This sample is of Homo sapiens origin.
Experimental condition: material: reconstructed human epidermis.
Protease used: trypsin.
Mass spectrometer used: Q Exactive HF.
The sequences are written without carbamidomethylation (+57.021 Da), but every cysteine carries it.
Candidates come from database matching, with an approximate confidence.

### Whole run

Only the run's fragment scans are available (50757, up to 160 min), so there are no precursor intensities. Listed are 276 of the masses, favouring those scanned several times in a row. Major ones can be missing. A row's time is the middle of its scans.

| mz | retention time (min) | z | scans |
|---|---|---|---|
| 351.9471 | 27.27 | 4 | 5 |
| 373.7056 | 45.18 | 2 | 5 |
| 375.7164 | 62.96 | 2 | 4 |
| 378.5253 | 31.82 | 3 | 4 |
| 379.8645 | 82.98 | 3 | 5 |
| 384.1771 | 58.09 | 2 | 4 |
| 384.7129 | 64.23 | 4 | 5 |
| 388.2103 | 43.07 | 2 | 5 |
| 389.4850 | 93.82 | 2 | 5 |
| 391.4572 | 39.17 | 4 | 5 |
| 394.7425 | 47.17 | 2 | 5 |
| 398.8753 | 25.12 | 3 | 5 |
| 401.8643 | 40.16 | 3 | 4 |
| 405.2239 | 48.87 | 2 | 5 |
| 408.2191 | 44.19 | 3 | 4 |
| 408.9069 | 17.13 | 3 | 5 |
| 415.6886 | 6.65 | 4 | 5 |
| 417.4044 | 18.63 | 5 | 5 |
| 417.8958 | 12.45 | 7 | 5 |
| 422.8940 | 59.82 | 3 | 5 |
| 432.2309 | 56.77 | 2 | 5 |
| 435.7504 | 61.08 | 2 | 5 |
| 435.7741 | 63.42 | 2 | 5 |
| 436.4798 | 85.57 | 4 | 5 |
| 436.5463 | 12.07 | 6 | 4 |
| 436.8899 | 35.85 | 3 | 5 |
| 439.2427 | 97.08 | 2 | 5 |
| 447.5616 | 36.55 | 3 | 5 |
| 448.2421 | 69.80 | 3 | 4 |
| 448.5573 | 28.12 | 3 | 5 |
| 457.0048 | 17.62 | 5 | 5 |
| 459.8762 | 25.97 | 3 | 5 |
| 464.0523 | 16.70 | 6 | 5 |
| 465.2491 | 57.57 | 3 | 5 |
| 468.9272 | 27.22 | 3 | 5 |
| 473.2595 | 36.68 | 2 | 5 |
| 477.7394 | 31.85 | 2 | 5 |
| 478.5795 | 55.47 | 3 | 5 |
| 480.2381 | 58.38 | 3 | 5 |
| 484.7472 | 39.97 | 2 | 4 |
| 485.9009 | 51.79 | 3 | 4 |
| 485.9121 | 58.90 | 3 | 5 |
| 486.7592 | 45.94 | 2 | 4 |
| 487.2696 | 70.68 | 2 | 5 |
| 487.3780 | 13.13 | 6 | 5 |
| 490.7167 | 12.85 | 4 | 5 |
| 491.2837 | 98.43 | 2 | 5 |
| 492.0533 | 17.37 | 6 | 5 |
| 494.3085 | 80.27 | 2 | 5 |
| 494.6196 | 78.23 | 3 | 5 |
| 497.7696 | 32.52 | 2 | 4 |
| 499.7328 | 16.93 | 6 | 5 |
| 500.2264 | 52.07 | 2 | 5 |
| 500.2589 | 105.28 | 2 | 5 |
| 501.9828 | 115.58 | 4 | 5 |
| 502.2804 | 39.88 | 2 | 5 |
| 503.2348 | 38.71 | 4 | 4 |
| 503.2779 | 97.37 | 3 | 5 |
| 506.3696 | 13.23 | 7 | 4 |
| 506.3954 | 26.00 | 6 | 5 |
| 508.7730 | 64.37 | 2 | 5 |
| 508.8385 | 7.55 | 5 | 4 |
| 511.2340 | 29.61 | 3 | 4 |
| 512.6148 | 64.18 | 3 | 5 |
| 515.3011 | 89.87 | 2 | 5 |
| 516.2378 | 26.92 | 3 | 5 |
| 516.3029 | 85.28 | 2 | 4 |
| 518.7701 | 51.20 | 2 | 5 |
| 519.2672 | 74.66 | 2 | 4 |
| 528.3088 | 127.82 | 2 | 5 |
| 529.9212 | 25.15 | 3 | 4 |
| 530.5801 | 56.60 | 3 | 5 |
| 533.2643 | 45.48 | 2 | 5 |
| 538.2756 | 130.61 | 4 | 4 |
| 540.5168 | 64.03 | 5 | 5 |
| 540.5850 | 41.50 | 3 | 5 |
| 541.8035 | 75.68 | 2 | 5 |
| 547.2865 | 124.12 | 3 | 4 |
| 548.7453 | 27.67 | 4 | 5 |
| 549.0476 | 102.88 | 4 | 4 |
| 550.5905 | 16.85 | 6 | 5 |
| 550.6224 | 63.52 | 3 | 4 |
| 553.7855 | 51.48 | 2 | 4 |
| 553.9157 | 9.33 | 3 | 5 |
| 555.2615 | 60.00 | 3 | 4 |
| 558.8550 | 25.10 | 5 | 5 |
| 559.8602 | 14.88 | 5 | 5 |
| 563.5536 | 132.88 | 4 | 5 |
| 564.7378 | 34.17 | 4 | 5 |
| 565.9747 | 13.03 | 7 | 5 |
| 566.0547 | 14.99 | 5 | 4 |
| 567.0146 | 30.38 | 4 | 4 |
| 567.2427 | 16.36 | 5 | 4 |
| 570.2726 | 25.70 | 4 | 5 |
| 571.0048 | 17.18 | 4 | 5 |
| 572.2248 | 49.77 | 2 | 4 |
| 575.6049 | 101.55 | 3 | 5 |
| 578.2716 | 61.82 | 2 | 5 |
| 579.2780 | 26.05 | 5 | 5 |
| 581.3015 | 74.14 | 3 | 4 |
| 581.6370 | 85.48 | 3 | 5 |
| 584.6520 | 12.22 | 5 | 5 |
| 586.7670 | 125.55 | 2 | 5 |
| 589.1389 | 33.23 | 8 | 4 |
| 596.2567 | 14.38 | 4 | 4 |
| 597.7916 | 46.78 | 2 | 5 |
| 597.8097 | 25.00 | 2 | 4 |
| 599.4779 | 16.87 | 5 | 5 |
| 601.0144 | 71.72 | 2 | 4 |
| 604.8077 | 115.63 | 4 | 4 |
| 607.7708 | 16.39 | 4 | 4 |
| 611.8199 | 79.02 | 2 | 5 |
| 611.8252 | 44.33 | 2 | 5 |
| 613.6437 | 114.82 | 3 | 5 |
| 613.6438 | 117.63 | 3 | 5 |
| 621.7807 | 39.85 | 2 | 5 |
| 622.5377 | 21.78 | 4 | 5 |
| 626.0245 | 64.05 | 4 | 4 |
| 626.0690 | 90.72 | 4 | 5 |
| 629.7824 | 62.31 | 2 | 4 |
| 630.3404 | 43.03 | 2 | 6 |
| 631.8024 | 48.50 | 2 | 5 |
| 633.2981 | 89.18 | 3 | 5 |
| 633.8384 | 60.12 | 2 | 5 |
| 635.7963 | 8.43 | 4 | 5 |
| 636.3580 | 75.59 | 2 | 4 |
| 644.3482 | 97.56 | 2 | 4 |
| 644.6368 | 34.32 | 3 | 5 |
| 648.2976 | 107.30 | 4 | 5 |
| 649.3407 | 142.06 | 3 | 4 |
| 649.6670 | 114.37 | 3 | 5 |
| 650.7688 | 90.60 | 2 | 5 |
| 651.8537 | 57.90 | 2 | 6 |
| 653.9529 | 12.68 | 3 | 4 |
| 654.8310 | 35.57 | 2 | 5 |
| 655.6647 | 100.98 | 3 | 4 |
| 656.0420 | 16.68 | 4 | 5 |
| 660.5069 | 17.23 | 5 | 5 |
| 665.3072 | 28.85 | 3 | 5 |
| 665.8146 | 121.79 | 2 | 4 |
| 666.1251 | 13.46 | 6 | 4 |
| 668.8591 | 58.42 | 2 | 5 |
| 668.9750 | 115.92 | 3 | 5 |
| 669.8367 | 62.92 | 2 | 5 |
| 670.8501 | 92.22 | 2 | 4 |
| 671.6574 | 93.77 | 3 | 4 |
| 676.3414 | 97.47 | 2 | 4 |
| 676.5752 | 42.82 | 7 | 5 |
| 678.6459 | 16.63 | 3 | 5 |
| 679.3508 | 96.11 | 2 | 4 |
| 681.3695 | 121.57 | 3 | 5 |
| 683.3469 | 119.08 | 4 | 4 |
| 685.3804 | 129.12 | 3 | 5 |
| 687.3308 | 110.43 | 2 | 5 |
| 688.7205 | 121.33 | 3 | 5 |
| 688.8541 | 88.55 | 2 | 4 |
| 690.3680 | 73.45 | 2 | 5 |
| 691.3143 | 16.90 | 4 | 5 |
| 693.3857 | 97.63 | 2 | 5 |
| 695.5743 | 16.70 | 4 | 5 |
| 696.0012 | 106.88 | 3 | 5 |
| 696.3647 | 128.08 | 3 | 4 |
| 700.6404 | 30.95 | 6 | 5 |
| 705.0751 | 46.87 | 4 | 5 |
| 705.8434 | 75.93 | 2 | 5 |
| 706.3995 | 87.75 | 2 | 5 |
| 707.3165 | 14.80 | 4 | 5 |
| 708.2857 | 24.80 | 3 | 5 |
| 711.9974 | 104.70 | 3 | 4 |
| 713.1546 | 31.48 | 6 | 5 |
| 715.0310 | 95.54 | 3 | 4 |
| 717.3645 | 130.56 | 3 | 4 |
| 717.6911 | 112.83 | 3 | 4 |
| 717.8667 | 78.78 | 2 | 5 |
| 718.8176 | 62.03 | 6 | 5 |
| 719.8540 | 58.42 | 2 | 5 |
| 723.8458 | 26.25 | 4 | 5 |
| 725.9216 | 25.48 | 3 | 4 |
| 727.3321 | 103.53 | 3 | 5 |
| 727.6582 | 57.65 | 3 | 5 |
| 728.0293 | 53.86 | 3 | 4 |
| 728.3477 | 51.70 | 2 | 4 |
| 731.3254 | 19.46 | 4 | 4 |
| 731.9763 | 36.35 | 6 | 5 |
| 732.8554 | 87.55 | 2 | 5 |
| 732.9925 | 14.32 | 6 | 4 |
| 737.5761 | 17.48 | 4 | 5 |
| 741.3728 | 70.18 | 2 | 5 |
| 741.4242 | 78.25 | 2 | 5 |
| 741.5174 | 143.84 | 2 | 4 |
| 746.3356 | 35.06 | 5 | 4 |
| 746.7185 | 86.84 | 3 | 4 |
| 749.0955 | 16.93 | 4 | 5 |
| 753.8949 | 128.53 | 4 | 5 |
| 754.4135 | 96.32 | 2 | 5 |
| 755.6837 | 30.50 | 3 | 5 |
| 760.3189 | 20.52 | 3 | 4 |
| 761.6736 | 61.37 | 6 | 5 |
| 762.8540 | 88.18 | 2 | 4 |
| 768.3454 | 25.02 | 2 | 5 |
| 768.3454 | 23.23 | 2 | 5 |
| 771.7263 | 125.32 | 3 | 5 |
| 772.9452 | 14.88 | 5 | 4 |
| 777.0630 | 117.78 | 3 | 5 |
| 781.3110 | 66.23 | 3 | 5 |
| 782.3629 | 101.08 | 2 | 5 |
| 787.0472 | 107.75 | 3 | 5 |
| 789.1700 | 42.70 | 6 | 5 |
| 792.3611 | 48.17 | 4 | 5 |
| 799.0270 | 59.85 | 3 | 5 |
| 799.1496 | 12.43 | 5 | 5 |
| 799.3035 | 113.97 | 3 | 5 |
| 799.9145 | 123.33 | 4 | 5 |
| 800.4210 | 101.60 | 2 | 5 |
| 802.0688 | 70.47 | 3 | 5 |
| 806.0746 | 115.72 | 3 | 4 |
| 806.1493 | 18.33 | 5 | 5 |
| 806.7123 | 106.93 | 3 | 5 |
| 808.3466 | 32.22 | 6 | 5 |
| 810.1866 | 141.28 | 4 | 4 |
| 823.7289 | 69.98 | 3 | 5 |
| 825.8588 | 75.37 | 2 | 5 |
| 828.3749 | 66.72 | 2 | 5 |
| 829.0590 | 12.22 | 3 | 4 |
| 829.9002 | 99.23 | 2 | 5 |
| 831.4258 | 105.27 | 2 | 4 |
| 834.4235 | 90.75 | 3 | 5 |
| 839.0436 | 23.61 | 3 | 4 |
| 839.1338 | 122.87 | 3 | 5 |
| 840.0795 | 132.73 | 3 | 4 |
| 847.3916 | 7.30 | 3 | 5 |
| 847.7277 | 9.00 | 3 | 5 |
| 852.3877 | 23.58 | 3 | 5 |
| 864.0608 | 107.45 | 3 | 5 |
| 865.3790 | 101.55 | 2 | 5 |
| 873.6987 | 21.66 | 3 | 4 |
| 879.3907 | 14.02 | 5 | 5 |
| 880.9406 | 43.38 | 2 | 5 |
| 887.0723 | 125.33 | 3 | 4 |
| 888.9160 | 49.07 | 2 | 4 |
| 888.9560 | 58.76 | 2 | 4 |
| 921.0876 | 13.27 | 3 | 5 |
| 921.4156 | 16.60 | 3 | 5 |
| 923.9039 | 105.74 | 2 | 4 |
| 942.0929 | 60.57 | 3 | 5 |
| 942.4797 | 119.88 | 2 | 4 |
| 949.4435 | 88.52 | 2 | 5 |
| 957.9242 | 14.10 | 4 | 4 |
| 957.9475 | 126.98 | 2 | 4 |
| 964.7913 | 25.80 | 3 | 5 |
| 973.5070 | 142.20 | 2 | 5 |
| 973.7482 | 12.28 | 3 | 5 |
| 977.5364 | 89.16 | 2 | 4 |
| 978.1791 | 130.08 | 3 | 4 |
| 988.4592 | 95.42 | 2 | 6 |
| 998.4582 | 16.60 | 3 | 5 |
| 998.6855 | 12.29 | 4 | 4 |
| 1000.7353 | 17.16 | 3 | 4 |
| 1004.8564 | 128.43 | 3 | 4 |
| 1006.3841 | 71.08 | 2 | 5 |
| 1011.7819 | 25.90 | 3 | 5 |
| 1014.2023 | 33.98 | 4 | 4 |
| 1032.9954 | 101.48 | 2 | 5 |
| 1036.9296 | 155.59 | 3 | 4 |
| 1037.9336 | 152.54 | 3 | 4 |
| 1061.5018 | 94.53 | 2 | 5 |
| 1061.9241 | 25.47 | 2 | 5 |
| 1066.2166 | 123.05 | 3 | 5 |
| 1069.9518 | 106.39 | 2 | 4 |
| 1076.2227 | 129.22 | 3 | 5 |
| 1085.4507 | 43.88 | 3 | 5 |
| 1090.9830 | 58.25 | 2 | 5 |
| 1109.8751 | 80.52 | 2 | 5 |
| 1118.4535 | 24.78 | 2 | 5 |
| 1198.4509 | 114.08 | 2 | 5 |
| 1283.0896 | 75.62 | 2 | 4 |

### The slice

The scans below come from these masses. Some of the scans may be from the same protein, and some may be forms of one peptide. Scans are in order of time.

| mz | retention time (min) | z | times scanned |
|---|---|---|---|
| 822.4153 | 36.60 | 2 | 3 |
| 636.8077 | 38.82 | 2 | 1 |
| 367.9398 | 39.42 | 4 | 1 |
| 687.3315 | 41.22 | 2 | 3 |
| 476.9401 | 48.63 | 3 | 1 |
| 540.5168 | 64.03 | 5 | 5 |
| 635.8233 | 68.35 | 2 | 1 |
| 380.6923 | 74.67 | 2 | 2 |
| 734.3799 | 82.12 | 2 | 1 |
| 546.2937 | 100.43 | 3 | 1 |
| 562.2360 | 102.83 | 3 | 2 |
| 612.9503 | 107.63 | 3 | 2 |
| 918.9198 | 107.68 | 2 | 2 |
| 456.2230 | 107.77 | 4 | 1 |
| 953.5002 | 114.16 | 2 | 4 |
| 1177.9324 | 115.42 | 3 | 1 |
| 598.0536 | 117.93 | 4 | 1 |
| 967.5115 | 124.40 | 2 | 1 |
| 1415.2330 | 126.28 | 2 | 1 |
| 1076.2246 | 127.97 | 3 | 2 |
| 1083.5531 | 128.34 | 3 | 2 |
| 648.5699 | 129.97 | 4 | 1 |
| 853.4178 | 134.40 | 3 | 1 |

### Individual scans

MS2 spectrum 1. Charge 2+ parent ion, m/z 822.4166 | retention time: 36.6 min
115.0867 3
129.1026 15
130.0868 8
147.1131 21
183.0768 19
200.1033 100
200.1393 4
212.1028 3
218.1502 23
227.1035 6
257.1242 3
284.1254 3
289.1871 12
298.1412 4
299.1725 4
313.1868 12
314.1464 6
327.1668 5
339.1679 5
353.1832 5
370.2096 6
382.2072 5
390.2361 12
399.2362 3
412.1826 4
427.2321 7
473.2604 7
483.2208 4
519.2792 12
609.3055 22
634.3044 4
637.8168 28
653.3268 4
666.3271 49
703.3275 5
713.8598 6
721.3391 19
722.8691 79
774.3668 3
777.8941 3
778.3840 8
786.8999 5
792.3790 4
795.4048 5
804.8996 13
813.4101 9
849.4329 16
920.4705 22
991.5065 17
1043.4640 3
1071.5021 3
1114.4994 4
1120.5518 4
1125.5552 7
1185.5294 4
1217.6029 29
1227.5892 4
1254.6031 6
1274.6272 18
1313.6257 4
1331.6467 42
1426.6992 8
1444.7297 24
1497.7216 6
Best hit: AQLGGPEAAKSDETAAK
Estimated confidence: 0.99
Peak annotations: 129.1026 is y1-H2O, 130.0868 is y1-NH3, 147.1131 is y1, 183.0768 is b2-NH3, 200.1033 is b2, 200.1393 is y2-H2O, 212.1028 is internal GGP, 218.1502 is y2, 227.1035 is internal PE, 284.1254 is internal GPE, 289.1871 is y3, 298.1412 is internal PEA, 299.1725 is internal QLG, 313.1868 is b3, 353.1832 is b4-NH3, 370.2096 is b4, 390.2361 is y4, 399.2362 is a5, 427.2321 is b5, 519.2792 is y5, 609.3055 is y12²⁺, 634.3044 is y6, 637.8168 is y13²⁺, 653.3268 is b7, 666.3271 is y14²⁺, 703.3275 is y7-H2O, 713.8598 is y15-H2O²⁺, 721.3391 is y7, 722.8691 is y15²⁺, 777.8941 is y16-H2O²⁺, 786.8999 is y16²⁺, 795.4048 is b9, 813.4101 is parent-H2O²⁺, 849.4329 is y8, 920.4705 is y9, 991.5065 is y10, 1120.5518 is y11, 1125.5552 is b12, 1217.6029 is y12, 1254.6031 is b13, 1274.6272 is y13, 1313.6257 is y14-H2O, 1331.6467 is y14, 1444.7297 is y15, 1497.7216 is b16

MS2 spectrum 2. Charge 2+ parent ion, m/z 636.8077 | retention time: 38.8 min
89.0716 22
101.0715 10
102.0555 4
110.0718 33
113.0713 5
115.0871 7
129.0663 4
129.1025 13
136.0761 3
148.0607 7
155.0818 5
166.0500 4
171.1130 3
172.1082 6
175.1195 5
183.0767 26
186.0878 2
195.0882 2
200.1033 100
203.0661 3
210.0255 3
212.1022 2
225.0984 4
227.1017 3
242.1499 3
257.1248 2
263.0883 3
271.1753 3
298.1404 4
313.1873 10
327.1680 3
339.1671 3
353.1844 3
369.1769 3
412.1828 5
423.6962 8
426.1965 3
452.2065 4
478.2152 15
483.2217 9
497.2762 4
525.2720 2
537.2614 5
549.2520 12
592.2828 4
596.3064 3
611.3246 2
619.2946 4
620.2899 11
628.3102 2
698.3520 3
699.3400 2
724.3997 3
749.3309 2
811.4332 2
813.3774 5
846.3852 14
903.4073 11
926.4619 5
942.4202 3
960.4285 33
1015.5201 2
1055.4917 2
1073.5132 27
Compared with scan 1, the neutral mass is about 371.22 Da lighter. The peaks in common include that scan's b2 and b3. Shifted by that mass: scan 1's y5 to 148.0607 (y1 here), y6 to 263.0883 (y2 here), y8 to 478.2152 (y4 here), y9 to 549.2520 (y5 here), y10 to 620.2899 (y6 here).
Best hit: AQLGGPEAAKSDE
Estimated confidence: 0.99
Peak annotations: 101.0715 is Imm-Q, 102.0555 is Imm-E, 148.0607 is y1, 155.0818 is internal GP, 171.1130 is internal LG, 172.1082 is a2, 183.0767 is b2-NH3, 200.1033 is b2, 203.0661 is internal SD, 212.1022 is internal GGP, 227.1017 is internal PE, 242.1499 is internal QL, 263.0883 is y2, 271.1753 is internal AAK, 298.1404 is internal PEA, 313.1873 is b3, 353.1844 is b4-NH3, 369.1769 is internal PEAA, 423.6962 is y8²⁺, 452.2065 is y9²⁺, 478.2152 is y4, 497.2762 is internal PEAAK, 537.2614 is y11²⁺, 549.2520 is y5, 592.2828 is y12-H2O²⁺, 620.2899 is y6, 749.3309 is y7, 846.3852 is y8, 903.4073 is y9, 942.4202 is y10-H2O, 960.4285 is y10, 1073.5132 is y11

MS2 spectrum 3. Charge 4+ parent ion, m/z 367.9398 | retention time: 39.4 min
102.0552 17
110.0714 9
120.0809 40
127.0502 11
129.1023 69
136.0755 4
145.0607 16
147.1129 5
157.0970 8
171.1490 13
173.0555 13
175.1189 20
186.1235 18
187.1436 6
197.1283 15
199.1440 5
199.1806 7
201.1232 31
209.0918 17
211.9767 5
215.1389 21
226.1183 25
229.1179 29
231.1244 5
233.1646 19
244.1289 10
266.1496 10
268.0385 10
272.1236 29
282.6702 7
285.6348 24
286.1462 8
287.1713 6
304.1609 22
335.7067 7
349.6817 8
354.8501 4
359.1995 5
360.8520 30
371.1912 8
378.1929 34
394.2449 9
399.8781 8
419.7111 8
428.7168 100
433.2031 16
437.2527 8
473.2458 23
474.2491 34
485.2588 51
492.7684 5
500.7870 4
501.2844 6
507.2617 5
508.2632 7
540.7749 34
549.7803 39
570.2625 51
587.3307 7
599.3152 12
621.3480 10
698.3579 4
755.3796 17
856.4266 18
Best hit: DGVVEITGKHEER
Estimated confidence: 0.99
Peak annotations: 102.0552 is Imm-E, 110.0714 is Imm-H, 129.1023 is internal GV-CO, 145.0607 is a2, 157.0970 is internal GV, 171.1490 is internal VV-CO, 173.0555 is b2, 175.1189 is y1, 186.1235 is internal GK, 187.1436 is internal IT-CO, 197.1283 is internal IT-H2O, 199.1440 is internal VV, 201.1232 is internal VE-CO, 215.1389 is internal IT, 229.1179 is internal VE, 244.1289 is a3, 272.1236 is b3, 285.6348 is y4²⁺, 286.1462 is y7³⁺, 287.1713 is internal TGK, 304.1609 is y2, 349.6817 is y5²⁺, 371.1912 is b4, 378.1929 is y6²⁺, 399.8781 is y10³⁺, 419.7111 is y7-H2O²⁺, 428.7168 is y7²⁺, 433.2031 is y3, 485.2588 is y8²⁺, 540.7749 is y9-H2O²⁺, 549.7803 is y9²⁺, 570.2625 is y4, 599.3152 is y10²⁺, 698.3579 is y5, 755.3796 is y6, 856.4266 is y7

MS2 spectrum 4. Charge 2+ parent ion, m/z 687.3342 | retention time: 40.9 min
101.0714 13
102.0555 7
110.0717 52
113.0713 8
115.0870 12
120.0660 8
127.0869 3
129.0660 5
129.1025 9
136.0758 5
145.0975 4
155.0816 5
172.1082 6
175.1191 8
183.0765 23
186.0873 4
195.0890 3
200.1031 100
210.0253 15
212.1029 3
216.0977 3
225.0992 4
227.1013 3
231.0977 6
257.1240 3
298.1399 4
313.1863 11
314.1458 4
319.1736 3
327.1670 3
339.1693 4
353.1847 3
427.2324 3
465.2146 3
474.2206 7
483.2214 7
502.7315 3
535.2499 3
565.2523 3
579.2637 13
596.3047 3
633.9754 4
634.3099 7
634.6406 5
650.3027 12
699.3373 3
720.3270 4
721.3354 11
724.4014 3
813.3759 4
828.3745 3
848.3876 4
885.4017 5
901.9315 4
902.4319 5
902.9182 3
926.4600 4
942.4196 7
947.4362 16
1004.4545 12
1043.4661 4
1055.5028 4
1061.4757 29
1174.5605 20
Compared with scan 2, the neutral mass is about 101.05 Da heavier. The peaks in common include scan 2's b2 and b3. Shifted by that mass, divided by the ion's charge: that scan's y4 to 579.2637 (y5 here), y5 to 650.3027 (y6 here), y6 to 721.3354 (y7 here), y8 to 947.4362 (y9 here), y8²⁺ to 474.2206 (y9²⁺ here).
Best hit: AQLGGPEAAKSDET
Estimated confidence: 0.99
Peak annotations: 101.0714 is Imm-Q, 102.0555 is y1-H2O, 120.0660 is y1, 127.0869 is internal GP-CO, 155.0816 is internal GP, 172.1082 is a2, 183.0765 is b2-NH3, 200.1031 is b2, 212.1029 is internal GGP, 227.1013 is internal PE, 231.0977 is y2-H2O, 298.1399 is internal PEA, 313.1863 is b3, 353.1847 is b4-NH3, 427.2324 is b5, 465.2146 is y9-H2O²⁺, 474.2206 is y9²⁺, 502.7315 is y10²⁺, 579.2637 is y5, 650.3027 is y6, 721.3354 is y7, 947.4362 is y9, 1004.4545 is y10, 1043.4661 is y11-H2O, 1061.4757 is y11, 1174.5605 is y12

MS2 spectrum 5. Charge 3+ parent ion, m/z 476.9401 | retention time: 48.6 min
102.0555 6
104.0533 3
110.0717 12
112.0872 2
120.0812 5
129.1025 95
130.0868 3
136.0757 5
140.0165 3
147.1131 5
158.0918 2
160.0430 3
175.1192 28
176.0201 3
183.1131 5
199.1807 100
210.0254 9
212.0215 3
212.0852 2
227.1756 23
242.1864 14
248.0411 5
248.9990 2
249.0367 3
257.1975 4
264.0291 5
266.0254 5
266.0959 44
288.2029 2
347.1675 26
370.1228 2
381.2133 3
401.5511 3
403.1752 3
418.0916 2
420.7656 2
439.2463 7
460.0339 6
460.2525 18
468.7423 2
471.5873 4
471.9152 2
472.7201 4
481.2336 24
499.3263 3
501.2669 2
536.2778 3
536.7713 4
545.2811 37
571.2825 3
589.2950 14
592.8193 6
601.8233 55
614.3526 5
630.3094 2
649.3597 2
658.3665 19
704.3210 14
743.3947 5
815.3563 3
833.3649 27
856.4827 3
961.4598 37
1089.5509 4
Best hit: LILKKEDELGDR
Estimated confidence: 0.99
Peak annotations: 102.0555 is Imm-E, 112.0872 is Imm-R-NH3, 158.0918 is y1-NH3, 175.1192 is y1, 199.1807 is a2, 227.1756 is b2, 242.1864 is internal LK, 257.1975 is internal KK, 347.1675 is y3, 401.5511 is y10³⁺, 420.7656 is b7²⁺, 439.2463 is y11³⁺, 460.2525 is y4, 472.7201 is y8-NH3²⁺, 481.2336 is y8²⁺, 499.3263 is internal LKKE, 501.2669 is internal KKED, 536.2778 is y9-H2O²⁺, 536.7713 is y9-NH3²⁺, 545.2811 is y9²⁺, 571.2825 is y5-H2O, 589.2950 is y5, 592.8193 is y10-H2O²⁺, 601.8233 is y10²⁺, 649.3597 is y11-H2O²⁺, 658.3665 is y11²⁺, 704.3210 is y6, 815.3563 is y7-H2O, 833.3649 is y7, 961.4598 is y8, 1089.5509 is y9

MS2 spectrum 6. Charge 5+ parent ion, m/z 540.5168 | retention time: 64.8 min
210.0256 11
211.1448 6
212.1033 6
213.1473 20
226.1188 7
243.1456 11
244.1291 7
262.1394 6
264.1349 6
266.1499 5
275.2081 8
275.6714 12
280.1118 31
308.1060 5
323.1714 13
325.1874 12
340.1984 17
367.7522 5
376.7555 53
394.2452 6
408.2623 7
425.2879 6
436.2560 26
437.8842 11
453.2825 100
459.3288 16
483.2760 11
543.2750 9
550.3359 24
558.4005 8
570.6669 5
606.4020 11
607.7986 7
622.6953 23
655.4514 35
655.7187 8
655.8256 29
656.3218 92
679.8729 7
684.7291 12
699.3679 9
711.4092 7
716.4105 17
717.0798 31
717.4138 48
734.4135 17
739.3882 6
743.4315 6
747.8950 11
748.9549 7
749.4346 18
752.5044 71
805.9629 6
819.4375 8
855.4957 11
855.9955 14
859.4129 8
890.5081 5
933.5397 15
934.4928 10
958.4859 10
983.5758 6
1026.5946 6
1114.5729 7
Best hit: not identified

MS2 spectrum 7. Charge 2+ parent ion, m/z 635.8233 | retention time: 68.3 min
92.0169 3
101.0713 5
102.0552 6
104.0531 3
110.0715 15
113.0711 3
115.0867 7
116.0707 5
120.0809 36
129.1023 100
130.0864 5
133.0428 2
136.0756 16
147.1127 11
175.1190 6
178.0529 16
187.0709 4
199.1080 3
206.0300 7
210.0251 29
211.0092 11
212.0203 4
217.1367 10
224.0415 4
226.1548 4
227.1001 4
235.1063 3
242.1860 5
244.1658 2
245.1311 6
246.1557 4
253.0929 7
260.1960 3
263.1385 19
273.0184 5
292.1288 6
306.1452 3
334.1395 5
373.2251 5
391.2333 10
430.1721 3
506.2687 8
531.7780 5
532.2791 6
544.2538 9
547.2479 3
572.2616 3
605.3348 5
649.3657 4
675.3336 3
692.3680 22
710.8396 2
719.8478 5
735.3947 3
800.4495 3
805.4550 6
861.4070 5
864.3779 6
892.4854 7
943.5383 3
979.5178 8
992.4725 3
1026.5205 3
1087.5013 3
Best hit: SGFSSISVSR[+0.9840]SR
Estimated confidence: 0.90
Peak annotations: 120.0809 is Imm-F, 175.1190 is y1, 292.1288 is b3, 506.2687 is y4, 605.3348 is y5, 692.3680 is y6, 805.4550 is y7, 892.4854 is y8, 979.5178 is y9, 992.4725 is b10-NH3

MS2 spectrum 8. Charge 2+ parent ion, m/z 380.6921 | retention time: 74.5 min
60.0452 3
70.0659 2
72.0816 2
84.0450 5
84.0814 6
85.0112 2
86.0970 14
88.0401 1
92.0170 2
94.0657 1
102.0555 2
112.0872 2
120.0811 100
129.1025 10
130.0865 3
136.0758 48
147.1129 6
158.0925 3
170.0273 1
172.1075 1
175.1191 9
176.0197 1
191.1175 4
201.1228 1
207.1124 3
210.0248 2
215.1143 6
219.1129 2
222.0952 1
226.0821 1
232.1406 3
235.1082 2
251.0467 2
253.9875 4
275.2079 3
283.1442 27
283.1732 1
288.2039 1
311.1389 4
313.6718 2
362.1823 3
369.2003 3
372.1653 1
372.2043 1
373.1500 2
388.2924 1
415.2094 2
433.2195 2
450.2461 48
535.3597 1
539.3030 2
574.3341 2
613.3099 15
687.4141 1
Best hit: unknown

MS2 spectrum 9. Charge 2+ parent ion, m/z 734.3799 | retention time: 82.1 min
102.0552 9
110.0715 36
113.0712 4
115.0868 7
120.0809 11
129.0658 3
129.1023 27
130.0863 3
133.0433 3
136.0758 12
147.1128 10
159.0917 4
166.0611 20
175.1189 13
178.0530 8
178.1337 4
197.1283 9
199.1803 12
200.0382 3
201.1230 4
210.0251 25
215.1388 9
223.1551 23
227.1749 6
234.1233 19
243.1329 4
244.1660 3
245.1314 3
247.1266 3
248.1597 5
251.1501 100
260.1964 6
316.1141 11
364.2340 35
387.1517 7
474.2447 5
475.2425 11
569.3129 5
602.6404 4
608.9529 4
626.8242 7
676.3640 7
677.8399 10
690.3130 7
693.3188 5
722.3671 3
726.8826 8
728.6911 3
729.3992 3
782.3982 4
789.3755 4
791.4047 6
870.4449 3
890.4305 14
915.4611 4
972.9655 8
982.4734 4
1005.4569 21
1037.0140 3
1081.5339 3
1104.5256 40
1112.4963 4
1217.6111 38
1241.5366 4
Best hit: LHIVDTVCAHFR
Estimated confidence: 0.99
Peak annotations: 110.0715 is Imm-H, 120.0809 is Imm-F, 133.0433 is Imm-C(cam), 175.1189 is y1, 201.1230 is internal TV, 223.1551 is a2, 251.1501 is b2, 364.2340 is b3, 677.8399 is y11²⁺, 690.3130 is y5, 789.3755 is y6, 890.4305 is y7, 1005.4569 is y8, 1104.5256 is y9, 1217.6111 is y10

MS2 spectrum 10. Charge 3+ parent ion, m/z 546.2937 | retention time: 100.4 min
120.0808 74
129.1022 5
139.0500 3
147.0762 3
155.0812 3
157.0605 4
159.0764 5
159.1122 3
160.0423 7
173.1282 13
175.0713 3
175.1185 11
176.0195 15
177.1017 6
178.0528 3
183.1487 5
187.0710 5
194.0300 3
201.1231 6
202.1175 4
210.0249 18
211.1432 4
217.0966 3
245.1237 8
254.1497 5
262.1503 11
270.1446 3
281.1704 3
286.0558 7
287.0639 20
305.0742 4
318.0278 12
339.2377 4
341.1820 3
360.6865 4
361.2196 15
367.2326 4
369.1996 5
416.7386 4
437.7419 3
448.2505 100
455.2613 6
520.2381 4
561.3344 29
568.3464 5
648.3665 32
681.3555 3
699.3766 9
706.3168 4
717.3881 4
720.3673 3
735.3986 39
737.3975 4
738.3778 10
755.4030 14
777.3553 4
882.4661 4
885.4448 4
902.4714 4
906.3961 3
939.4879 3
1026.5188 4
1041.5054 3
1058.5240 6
Best hit: LPGVSR[+0.9840]SGFSSISVSR
Estimated confidence: 0.90
Peak annotations: 120.0808 is Imm-F, 147.0762 is internal SS-CO, 155.0812 is internal PG, 157.0605 is internal SS-H2O, 173.1282 is internal SI-CO, 175.0713 is internal SS, 175.1185 is y1, 183.1487 is a2, 201.1231 is internal SI, 211.1432 is b2, 245.1237 is y2-NH3, 254.1497 is internal PGV, 262.1503 is y2, 281.1704 is y5²⁺, 339.2377 is a4, 341.1820 is b7-NH3²⁺, 361.2196 is y3, 367.2326 is b4, 369.1996 is b8-H2O²⁺, 448.2505 is y4, 561.3344 is y5, 648.3665 is y6, 681.3555 is b7-NH3, 717.3881 is y7-H2O, 735.3986 is y7, 737.3975 is b8-H2O, 738.3778 is b8-NH3, 755.4030 is b8, 882.4661 is y8, 885.4448 is b9-NH3, 902.4714 is b9, 939.4879 is y9, 1026.5188 is y10, 1058.5240 is b11-H2O

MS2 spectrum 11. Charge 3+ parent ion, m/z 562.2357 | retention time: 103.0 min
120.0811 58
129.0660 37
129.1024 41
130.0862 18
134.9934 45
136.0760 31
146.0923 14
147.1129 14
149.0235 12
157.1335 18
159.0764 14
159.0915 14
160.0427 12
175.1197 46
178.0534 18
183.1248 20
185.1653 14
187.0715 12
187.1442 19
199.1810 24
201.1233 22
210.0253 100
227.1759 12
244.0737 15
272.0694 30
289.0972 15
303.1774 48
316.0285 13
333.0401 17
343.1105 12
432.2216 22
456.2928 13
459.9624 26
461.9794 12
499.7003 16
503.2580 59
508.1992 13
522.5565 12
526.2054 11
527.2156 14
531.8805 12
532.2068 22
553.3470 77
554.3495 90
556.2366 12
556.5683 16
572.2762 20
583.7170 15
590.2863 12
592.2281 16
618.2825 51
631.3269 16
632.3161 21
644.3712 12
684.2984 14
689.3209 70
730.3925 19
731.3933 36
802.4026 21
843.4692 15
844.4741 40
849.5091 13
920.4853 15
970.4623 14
Best hit: unassigned

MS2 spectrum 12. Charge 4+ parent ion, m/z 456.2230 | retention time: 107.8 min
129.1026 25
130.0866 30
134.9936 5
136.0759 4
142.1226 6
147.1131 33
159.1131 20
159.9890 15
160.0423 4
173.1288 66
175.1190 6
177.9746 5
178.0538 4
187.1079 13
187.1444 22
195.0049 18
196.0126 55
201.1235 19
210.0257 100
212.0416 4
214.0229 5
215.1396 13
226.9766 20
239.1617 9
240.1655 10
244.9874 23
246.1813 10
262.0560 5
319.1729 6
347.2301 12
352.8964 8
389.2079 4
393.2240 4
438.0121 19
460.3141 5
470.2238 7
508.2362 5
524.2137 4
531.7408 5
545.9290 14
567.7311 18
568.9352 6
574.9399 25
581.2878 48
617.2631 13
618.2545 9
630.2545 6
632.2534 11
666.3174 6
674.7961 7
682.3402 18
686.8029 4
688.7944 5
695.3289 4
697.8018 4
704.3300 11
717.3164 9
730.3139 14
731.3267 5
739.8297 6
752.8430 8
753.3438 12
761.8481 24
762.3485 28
Best hit: VSLDVNHFAPDELTVK and a calcium ion in place of two protons (+37.947 Da), position not fixed by the fragments
Estimated confidence: 0.90
Peak annotations: 129.1026 is y1-H2O, 130.0866 is y1-NH3, 147.1131 is y1, 159.1131 is a2, 187.1079 is b2, 246.1813 is y2, 347.2301 is y3, 460.3141 is y4, 508.2362 is y13³⁺, 545.9290 is y14³⁺, 574.9399 is y15³⁺, 617.2631 is b11²⁺, 695.3289 is y12-H2O²⁺, 704.3300 is y12²⁺, 752.8430 is y13-H2O²⁺, 753.3438 is y13-H2O²⁺ 13C, 761.8481 is y13²⁺, 762.3485 is y13²⁺ 13C

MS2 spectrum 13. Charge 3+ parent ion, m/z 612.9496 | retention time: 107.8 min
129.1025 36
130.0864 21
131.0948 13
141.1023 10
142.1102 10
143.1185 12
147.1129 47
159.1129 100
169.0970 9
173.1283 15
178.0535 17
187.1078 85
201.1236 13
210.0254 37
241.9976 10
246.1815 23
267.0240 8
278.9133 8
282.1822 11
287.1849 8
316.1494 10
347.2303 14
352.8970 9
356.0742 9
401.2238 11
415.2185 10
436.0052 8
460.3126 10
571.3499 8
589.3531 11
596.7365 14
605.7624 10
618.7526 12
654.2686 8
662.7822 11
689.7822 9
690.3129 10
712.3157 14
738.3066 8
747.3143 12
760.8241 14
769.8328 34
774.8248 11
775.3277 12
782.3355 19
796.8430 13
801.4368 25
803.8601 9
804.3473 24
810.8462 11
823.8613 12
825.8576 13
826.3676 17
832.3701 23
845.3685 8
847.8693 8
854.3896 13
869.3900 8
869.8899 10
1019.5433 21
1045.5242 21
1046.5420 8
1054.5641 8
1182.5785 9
Against scan 12, the neutral mass is about 14.96 Da heavier. Recurring here: that scan's b2, y1, y2, y3 and y4.
Best hit: VSLDVNHFAPDELTVK, carrying an iron(III) ion in place of three protons (+52.911 Da) at an undetermined site
Estimated confidence: 0.90
Peak annotations: 129.1025 is y1-H2O, 130.0864 is y1-NH3, 147.1129 is y1, 159.1129 is a2, 169.0970 is b2-H2O, 173.1283 is internal SL-CO, 187.1078 is b2, 201.1236 is internal SL, 246.1815 is y2, 282.1822 is b3-H2O, 347.2303 is y3, 401.2238 is y7²⁺, 460.3126 is y4, 571.3499 is y5-H2O, 589.3531 is y5, 760.8241 is y13-NH3²⁺, 801.4368 is y7, 869.3900 is y15²⁺, 869.8899 is y15²⁺ 13C, 1019.5433 is y9

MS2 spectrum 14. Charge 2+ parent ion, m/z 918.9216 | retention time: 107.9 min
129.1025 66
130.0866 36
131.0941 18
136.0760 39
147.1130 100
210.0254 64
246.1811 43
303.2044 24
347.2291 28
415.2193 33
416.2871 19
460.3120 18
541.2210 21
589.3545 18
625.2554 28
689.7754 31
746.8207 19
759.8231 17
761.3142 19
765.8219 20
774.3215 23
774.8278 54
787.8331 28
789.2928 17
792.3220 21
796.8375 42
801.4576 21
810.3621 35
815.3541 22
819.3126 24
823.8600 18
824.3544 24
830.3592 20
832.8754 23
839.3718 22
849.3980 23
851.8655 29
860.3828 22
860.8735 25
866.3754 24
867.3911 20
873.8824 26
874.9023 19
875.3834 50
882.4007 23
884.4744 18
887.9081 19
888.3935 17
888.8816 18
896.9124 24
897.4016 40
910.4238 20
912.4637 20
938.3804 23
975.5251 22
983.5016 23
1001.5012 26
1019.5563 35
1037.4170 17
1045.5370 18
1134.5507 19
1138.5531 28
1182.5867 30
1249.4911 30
Same neutral mass as scan 13, in a different charge state and at about the same time. A modification may sit on another residue here, which would move the fragments between the two sites. Shared peaks include that scan's y1, y2, y3, y4 and y5.
Best hit: VSLDVNHFAPDELTVK + an iron(III) ion in place of three protons (+52.911 Da) (site open)
Estimated confidence: 0.90
Peak annotations: 129.1025 is y1-H2O, 130.0866 is y1-NH3, 147.1130 is y1, 246.1811 is y2, 347.2291 is y3, 415.2193 is b4, 460.3120 is y4, 589.3545 is y5, 860.3828 is y15-H2O²⁺, 860.8735 is y15-NH3²⁺, 912.4637 is b8, 983.5016 is b9

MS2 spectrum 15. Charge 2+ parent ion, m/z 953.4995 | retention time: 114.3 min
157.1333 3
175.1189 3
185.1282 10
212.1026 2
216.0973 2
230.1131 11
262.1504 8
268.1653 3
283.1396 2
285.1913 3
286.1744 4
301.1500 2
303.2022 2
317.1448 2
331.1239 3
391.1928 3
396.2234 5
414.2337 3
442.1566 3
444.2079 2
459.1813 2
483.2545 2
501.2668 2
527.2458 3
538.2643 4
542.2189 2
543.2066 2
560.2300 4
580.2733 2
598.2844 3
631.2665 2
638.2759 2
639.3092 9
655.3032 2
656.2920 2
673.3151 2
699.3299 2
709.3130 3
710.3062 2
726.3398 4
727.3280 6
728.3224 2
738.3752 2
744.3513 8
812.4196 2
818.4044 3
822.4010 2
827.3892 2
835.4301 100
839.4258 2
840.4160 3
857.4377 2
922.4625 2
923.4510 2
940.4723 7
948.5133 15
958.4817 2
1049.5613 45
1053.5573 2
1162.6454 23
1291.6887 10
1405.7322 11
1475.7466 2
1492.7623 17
Best hit: LATQSNEITIPVTFESR
Estimated confidence: 0.99
Peak annotations: 157.1333 is a2, 175.1189 is y1, 185.1282 is b2, 212.1026 is internal TQ-H2O, 216.0973 is internal QS, 230.1131 is internal TQ, 262.1504 is y2, 268.1653 is b3-H2O, 283.1396 is internal ATQ-H2O, 286.1744 is b3, 301.1500 is internal ATQ, 317.1448 is internal TQS, 331.1239 is internal SNE, 391.1928 is y3, 396.2234 is b4-H2O, 414.2337 is b4, 444.2079 is internal SNEI, 459.1813 is internal QSNE, 483.2545 is b5-H2O, 501.2668 is b5, 538.2643 is y4, 598.2844 is b6-NH3, 639.3092 is y5, 726.3398 is b7-H2O, 727.3280 is b7-NH3, 738.3752 is y6, 744.3513 is b7, 818.4044 is y7-NH3, 835.4301 is y7, 839.4258 is b8-H2O, 840.4160 is b8-NH3, 857.4377 is b8, 940.4723 is b9-H2O, 948.5133 is y8, 958.4817 is b9, 1049.5613 is y9, 1053.5573 is b10-H2O, 1162.6454 is y10, 1291.6887 is y11, 1405.7322 is y12, 1475.7466 is y13-NH3, 1492.7623 is y13

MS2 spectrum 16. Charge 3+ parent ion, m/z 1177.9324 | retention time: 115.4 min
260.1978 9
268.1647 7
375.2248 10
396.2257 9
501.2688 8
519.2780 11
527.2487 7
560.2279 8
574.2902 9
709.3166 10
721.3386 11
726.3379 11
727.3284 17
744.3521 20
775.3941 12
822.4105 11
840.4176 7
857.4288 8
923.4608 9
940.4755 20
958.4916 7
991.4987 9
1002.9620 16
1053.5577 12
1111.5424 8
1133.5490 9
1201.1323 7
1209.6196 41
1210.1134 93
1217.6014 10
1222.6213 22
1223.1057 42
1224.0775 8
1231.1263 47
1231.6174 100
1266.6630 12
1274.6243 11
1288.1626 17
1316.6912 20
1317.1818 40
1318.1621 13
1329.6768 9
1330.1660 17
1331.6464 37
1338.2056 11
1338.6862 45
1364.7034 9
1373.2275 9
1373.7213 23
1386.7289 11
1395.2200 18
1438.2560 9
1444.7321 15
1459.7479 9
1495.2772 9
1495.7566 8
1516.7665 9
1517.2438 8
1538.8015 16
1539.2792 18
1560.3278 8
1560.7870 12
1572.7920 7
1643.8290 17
Best hit: LATQSNEITIPVTFESR[+0.9840]AQLGGPEAAKSDETAAK
Estimated confidence: 0.40
Peak annotations: 268.1647 is b3-H2O, 396.2257 is b4-H2O, 501.2688 is b5, 519.2780 is y5, 574.2902 is internal PVTFE, 721.3386 is y7, 726.3379 is b7-H2O, 727.3284 is b7-NH3, 744.3521 is b7, 822.4105 is y17²⁺, 840.4176 is b8-NH3, 857.4288 is b8, 940.4755 is b9-H2O, 958.4916 is b9, 991.4987 is y10, 1053.5577 is b10-H2O, 1217.6014 is y12, 1231.1263 is y24²⁺, 1231.6174 is y24²⁺ 13C, 1274.6243 is y13, 1329.6768 is y26-NH3²⁺, 1331.6464 is y14, 1444.7321 is y15, 1572.7920 is y16, 1643.8290 is y17

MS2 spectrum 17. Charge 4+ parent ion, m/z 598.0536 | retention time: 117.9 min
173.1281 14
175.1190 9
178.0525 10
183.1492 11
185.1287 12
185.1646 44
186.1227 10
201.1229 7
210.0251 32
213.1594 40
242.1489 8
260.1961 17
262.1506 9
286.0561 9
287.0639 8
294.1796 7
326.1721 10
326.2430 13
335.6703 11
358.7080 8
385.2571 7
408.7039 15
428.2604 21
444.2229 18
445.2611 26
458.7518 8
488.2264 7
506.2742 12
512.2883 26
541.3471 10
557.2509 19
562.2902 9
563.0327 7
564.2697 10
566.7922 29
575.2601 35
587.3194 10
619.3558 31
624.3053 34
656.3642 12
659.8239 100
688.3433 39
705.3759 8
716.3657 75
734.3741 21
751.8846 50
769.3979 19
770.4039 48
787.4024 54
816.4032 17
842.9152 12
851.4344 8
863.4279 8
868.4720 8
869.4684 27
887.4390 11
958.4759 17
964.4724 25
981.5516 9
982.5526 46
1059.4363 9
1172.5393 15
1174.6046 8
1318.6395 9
Best hit: KQCASLQAAIADAEQRGEMALK
Estimated confidence: 0.99
Peak annotations: 173.1281 is internal SL-CO, 185.1287 is internal AI, 201.1229 is internal SL, 242.1489 is internal LQ, 260.1961 is y2, 335.6703 is b6-H2O²⁺, 408.7039 is b7²⁺, 444.2229 is b8²⁺, 488.2264 is b4, 557.2509 is b5-H2O, 566.7922 is y10²⁺, 575.2601 is b5, 624.3053 is y11²⁺, 659.8239 is y12²⁺, 688.3433 is b6, 716.3657 is y13²⁺, 751.8846 is y14²⁺, 787.4024 is y15²⁺, 816.4032 is b7, 842.9152 is y16-NH3²⁺, 851.4344 is y16²⁺, 887.4390 is b8, 958.4759 is b9, 964.4724 is b18²⁺, 1318.6395 is y12

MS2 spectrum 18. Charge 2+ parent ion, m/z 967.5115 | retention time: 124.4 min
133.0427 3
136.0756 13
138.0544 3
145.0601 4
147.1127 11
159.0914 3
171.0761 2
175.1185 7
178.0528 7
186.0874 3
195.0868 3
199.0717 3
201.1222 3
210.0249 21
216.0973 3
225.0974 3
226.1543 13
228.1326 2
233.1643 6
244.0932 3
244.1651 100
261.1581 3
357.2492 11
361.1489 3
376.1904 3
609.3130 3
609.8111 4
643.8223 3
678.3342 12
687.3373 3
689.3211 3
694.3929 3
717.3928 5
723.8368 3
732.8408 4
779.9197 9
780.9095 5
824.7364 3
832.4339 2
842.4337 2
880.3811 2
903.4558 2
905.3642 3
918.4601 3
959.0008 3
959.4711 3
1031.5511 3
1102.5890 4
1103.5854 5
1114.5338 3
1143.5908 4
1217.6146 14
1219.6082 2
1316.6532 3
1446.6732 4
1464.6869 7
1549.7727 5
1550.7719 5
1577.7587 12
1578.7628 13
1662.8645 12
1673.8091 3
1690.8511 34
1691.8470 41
Best hit: FLDGDRLTLADCSLLPK
Estimated confidence: 0.99
Peak annotations: 133.0427 is Imm-C(cam), 147.1127 is y1, 201.1222 is internal SL, 226.1543 is y2-H2O, 233.1643 is a2, 244.1651 is y2, 261.1581 is b2, 357.2492 is y3, 376.1904 is b3, 609.3130 is b11²⁺, 609.8111 is b11²⁺ 13C, 689.3211 is b12²⁺, 717.3928 is y6, 723.8368 is b13-H2O²⁺, 732.8408 is b13²⁺, 779.9197 is y14²⁺, 832.4339 is y7, 903.4558 is y8, 918.4601 is b8, 959.0008 is parent-NH3²⁺, 1031.5511 is b9, 1102.5890 is b10, 1103.5854 is b10 13C, 1217.6146 is b11, 1446.6732 is b13-H2O, 1464.6869 is b13, 1549.7727 is a14, 1550.7719 is a14 13C, 1577.7587 is b14, 1578.7628 is b14 13C, 1673.8091 is b15-NH3, 1690.8511 is b15, 1691.8470 is b15 13C

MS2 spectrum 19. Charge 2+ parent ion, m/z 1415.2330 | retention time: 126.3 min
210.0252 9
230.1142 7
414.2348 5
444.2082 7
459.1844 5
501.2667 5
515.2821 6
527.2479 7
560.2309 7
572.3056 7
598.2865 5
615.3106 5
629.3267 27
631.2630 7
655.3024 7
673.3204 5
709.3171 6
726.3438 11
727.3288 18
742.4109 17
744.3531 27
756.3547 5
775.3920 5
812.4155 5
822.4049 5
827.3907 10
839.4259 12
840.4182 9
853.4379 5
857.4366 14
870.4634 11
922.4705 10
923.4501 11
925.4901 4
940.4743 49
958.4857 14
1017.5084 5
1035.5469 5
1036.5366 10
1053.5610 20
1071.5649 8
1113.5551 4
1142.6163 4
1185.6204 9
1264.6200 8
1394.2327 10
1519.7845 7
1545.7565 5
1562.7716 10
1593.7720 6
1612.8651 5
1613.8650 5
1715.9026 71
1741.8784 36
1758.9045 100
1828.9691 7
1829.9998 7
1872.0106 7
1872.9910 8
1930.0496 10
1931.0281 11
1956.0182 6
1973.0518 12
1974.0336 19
Relative to scan 15, this peptide measures about 923.47 Da heavier. The peaks in common include scan 15's b4, b5, b7, b8 and b9. Shifted by that mass: that scan's y2 to 1185.6204 (y12 here), y5 to 1562.7716 (y15 here), y7 to 1758.9045 (y17 here), y9 to 1973.0518 (y19 here).
Best hit: LATQSNEITIPVTFESR[+0.9840]AQLGGPEAAK
Estimated confidence: 0.90
Peak annotations: 230.1142 is internal TQ, 414.2348 is b4, 444.2082 is internal SNEI, 459.1844 is internal QSNE, 501.2667 is b5, 515.2821 is y5, 572.3056 is y6, 598.2865 is b6-NH3, 615.3106 is b6, 629.3267 is y7, 726.3438 is b7-H2O, 727.3288 is b7-NH3, 742.4109 is y8, 744.3531 is b7, 839.4259 is b8-H2O, 840.4182 is b8-NH3, 853.4379 is y9-NH3, 857.4366 is b8, 870.4634 is y9, 940.4743 is b9-H2O, 958.4857 is b9, 1053.5610 is b10-H2O, 1071.5649 is b10, 1185.6204 is y12, 1545.7565 is y15-NH3, 1562.7716 is y15, 1741.8784 is y17-NH3, 1758.9045 is y17, 1956.0182 is y19-NH3, 1973.0518 is y19

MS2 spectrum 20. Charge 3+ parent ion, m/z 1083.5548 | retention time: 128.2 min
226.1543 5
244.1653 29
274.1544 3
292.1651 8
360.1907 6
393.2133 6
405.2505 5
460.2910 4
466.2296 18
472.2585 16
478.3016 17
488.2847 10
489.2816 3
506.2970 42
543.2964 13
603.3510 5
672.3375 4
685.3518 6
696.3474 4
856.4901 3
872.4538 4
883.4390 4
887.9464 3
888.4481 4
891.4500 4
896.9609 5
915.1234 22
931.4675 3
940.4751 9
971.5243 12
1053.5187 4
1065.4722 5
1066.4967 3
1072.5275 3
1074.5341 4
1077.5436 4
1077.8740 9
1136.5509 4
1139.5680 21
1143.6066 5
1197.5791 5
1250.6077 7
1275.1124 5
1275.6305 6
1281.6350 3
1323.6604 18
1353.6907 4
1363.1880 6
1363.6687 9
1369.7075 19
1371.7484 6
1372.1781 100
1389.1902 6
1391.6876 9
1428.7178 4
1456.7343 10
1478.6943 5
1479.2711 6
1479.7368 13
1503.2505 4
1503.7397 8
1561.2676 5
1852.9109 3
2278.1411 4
Best hit: no reliable match

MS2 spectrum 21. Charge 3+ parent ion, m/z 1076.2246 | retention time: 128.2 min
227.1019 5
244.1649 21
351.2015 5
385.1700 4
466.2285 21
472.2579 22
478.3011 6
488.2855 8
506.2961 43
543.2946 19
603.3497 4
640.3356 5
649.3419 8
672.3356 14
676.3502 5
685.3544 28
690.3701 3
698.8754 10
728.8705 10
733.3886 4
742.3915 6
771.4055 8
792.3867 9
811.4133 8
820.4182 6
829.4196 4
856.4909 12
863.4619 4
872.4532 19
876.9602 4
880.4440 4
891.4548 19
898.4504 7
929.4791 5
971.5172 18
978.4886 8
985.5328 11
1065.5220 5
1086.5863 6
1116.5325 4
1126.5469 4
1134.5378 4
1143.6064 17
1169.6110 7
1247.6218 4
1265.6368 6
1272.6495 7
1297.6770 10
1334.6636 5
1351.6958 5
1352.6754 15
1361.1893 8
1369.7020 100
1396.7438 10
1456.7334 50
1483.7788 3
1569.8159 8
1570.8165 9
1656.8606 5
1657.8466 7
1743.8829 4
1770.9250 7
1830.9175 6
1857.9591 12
Best hit: KYTLPPGVDPTQVSSSLSPEGTLTVEAPMPK
Estimated confidence: 0.99
Peak annotations: 227.1019 is internal PE, 244.1649 is y2, 351.2015 is internal PPGV, 385.1700 is internal PEGT, 466.2285 is internal PPGVD, 472.2579 is y4, 478.3011 is a4, 488.2855 is b4-H2O, 506.2961 is b4, 543.2946 is y5, 603.3497 is b5, 640.3356 is b12-H2O²⁺, 649.3419 is b12²⁺, 672.3356 is y6, 676.3502 is y13-H2O²⁺, 685.3544 is y13²⁺, 698.8754 is b13²⁺, 728.8705 is y14²⁺, 733.3886 is b14-H2O²⁺, 742.3915 is b14²⁺, 771.4055 is y7, 820.4182 is b16-H2O²⁺, 829.4196 is b16²⁺, 856.4909 is b8, 872.4532 is y8, 876.9602 is b17-H2O²⁺, 929.4791 is b18²⁺, 971.5172 is b9, 985.5328 is y9, 1086.5863 is y10, 1143.6064 is y11, 1169.6110 is b11, 1272.6495 is y12, 1297.6770 is b12, 1351.6958 is y13-H2O, 1352.6754 is y13-NH3, 1361.1893 is y27²⁺, 1369.7020 is y13, 1396.7438 is b13, 1456.7334 is y14, 1483.7788 is b14, 1569.8159 is y15, 1570.8165 is b15, 1656.8606 is y16, 1657.8466 is b16, 1743.8829 is y17, 1770.9250 is b17, 1830.9175 is y18, 1857.9591 is b18

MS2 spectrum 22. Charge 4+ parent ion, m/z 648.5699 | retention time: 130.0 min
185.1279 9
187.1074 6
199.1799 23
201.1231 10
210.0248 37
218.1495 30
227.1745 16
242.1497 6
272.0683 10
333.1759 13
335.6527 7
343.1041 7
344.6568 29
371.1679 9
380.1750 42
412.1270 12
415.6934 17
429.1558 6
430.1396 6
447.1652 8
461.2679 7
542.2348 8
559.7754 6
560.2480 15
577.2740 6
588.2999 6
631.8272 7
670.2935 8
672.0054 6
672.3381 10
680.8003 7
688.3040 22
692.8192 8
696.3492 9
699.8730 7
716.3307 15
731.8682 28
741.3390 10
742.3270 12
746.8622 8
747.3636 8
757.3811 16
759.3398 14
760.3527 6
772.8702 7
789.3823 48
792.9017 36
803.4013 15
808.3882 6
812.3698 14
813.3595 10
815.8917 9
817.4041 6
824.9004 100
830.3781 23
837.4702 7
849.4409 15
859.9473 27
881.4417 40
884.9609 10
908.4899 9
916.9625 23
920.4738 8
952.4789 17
Best hit: QCASLQAAIADAEQRGEM[+15.9949]ALKDAK
Estimated confidence: 0.99
Peak annotations: 185.1279 is internal AI, 201.1231 is y2-NH3, 218.1495 is y2, 242.1497 is internal LQ, 272.0683 is b2-NH3, 333.1759 is y3, 343.1041 is b3-NH3, 429.1558 is b4-H2O, 430.1396 is b4-NH3, 447.1652 is b4, 461.2679 is y4, 542.2348 is b5-H2O, 560.2480 is b5, 631.8272 is y11²⁺, 670.2935 is b6-H2O, 688.3040 is b6, 696.3492 is y12²⁺, 699.8730 is y13-CH4SO²⁺, 731.8682 is y13²⁺, 741.3390 is b7-H2O, 757.3811 is y14-CH4SO²⁺, 759.3398 is b7, 789.3823 is y14²⁺, 792.9017 is y15-CH4SO²⁺, 812.3698 is b8-H2O, 813.3595 is b8-NH3, 815.8917 is y15-H2O²⁺, 824.9004 is y15²⁺, 830.3781 is b8, 849.4409 is y16-CH4SO²⁺, 881.4417 is y16²⁺, 884.9609 is y17-CH4SO²⁺, 916.9625 is y17²⁺, 920.4738 is y18-CH4SO²⁺, 952.4789 is y18²⁺

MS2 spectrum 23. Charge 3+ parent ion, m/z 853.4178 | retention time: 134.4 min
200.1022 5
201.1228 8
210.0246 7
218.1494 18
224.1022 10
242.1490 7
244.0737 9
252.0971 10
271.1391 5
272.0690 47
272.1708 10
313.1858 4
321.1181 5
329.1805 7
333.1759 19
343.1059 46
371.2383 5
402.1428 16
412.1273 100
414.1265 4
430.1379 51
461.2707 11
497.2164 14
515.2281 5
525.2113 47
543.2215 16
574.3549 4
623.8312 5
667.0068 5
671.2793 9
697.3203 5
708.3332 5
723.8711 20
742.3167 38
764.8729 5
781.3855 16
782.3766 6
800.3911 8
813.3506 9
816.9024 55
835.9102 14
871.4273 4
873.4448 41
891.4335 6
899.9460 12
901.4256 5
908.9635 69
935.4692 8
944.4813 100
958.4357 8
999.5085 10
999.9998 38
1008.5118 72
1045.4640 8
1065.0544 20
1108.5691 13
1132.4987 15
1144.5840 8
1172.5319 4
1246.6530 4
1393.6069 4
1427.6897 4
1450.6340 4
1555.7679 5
Relative to scan 22, this peptide measures about 33.02 Da lighter. The peaks in common include scan 22's y2, y3 and y4.
Best hit: [-17.0265]-QCASLQAAIADAEQRGEMALKDAK
Estimated confidence: 0.99
Peak annotations: 200.1022 is internal QA, 201.1228 is y2-NH3, 218.1494 is y2, 242.1490 is internal LQ, 244.0737 is a2, 271.1391 is internal QAA, 272.0690 is b2, 313.1858 is internal LQA, 329.1805 is internal SLQ, 333.1759 is y3, 343.1059 is b3, 402.1428 is a4, 412.1273 is b4-H2O, 430.1379 is b4, 461.2707 is y4, 515.2281 is a5, 525.2113 is b5-H2O, 543.2215 is b5, 574.3549 is y5, 623.8312 is y11²⁺, 671.2793 is b6, 723.8711 is y13²⁺, 742.3167 is b7, 781.3855 is y14²⁺, 813.3506 is b8, 816.9024 is y15²⁺, 873.4448 is y16²⁺, 908.9635 is y17²⁺, 935.4692 is y18-H2O²⁺, 944.4813 is y18²⁺, 999.5085 is y19-H2O²⁺, 999.9998 is y19-NH3²⁺, 1008.5118 is y19²⁺, 1065.0544 is y20²⁺, 1108.5691 is y21²⁺, 1246.6530 is y11
Likely co-fragmented peptide: GSLGGGFSSGGFSGGSFSR (2+, m/z 854.39): 697.3203 is y7, 958.4357 is y10, 1045.4640 is y11, 1132.4987 is y12, 1393.6069 is y15, 1450.6340 is y16

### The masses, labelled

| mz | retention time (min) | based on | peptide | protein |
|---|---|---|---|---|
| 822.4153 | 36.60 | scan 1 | AQLGGPEAAKSDETAAK | HSPB1 |
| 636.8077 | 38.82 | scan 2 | AQLGGPEAAKSDE | HSPB1 |
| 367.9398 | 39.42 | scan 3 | DGVVEITGKHEER | HSPB1 |
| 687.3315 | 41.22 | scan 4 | AQLGGPEAAKSDET | HSPB1 |
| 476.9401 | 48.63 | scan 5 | LILKKEDELGDR | IL18 |
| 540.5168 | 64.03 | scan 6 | no label | - |
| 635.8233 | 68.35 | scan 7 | SGFSSISVSR[+0.9840]SR | KRT6C (or a close relative) |
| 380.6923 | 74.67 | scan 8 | no label | - |
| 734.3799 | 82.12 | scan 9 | LHIVDTVCAHFR | CLIC3 |
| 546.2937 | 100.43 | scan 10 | LPGVSR[+0.9840]SGFSSISVSR | KRT6C (or a close relative) |
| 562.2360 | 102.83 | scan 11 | no label | - |
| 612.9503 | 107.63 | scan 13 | VSLDVNHFAPDELTVK and an iron(III) ion in place of three protons (+52.911 Da), position not fixed by the fragments | HSPB1 |
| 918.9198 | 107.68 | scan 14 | VSLDVNHFAPDELTVK with an iron(III) ion in place of three protons (+52.911 Da) (unlocalised) | HSPB1 |
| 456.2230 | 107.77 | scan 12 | VSLDVNHFAPDELTVK with a calcium ion in place of two protons (+37.947 Da); the site is not settled | HSPB1 |
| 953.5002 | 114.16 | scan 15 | LATQSNEITIPVTFESR | HSPB1 |
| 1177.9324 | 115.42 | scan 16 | LATQSNEITIPVTFESR[+0.9840]AQLGGPEAAKSDETAAK (only a guess) | HSPB1, if the peptide is right |
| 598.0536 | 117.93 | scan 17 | KQCASLQAAIADAEQRGEMALK | KRT6C (or a close relative) |
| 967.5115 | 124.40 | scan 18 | FLDGDRLTLADCSLLPK | CLIC3 |
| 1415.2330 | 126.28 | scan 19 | LATQSNEITIPVTFESR[+0.9840]AQLGGPEAAK | HSPB1 |
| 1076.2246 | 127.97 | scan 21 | KYTLPPGVDPTQVSSSLSPEGTLTVEAPMPK | HSPB1 |
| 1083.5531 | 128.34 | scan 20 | no label | - |
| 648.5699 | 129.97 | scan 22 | QCASLQAAIADAEQRGEM[+15.9949]ALKDAK | KRT6C (or a close relative) |
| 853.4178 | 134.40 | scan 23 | [-17.0265]-QCASLQAAIADAEQRGEMALKDAK | KRT6C (or a close relative) |

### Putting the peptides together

- Scans 1, 2, 3, 4, 12, 13, 14, 15, 19 and 21: 8 peptides of Heat shock protein beta-1 (HSPB1, P04792). These scans cover residues 97-112, 115-127 and 141-205 of its 205 residues. Scan 16 may belong here too.
- Scans 7, 10, 17, 22 and 23: 4 peptides of Keratin, type II cytoskeletal 6C (KRT6C, P48668). These scans cover residues 25-42 and 400-424 of its 564 residues. 2 of the peptides could also come from a close relative.
- Scans 9 and 18: 2 peptides of Chloride intracellular channel protein 3 (CLIC3, O95833). These scans cover residues 163-191 of its 236 residues.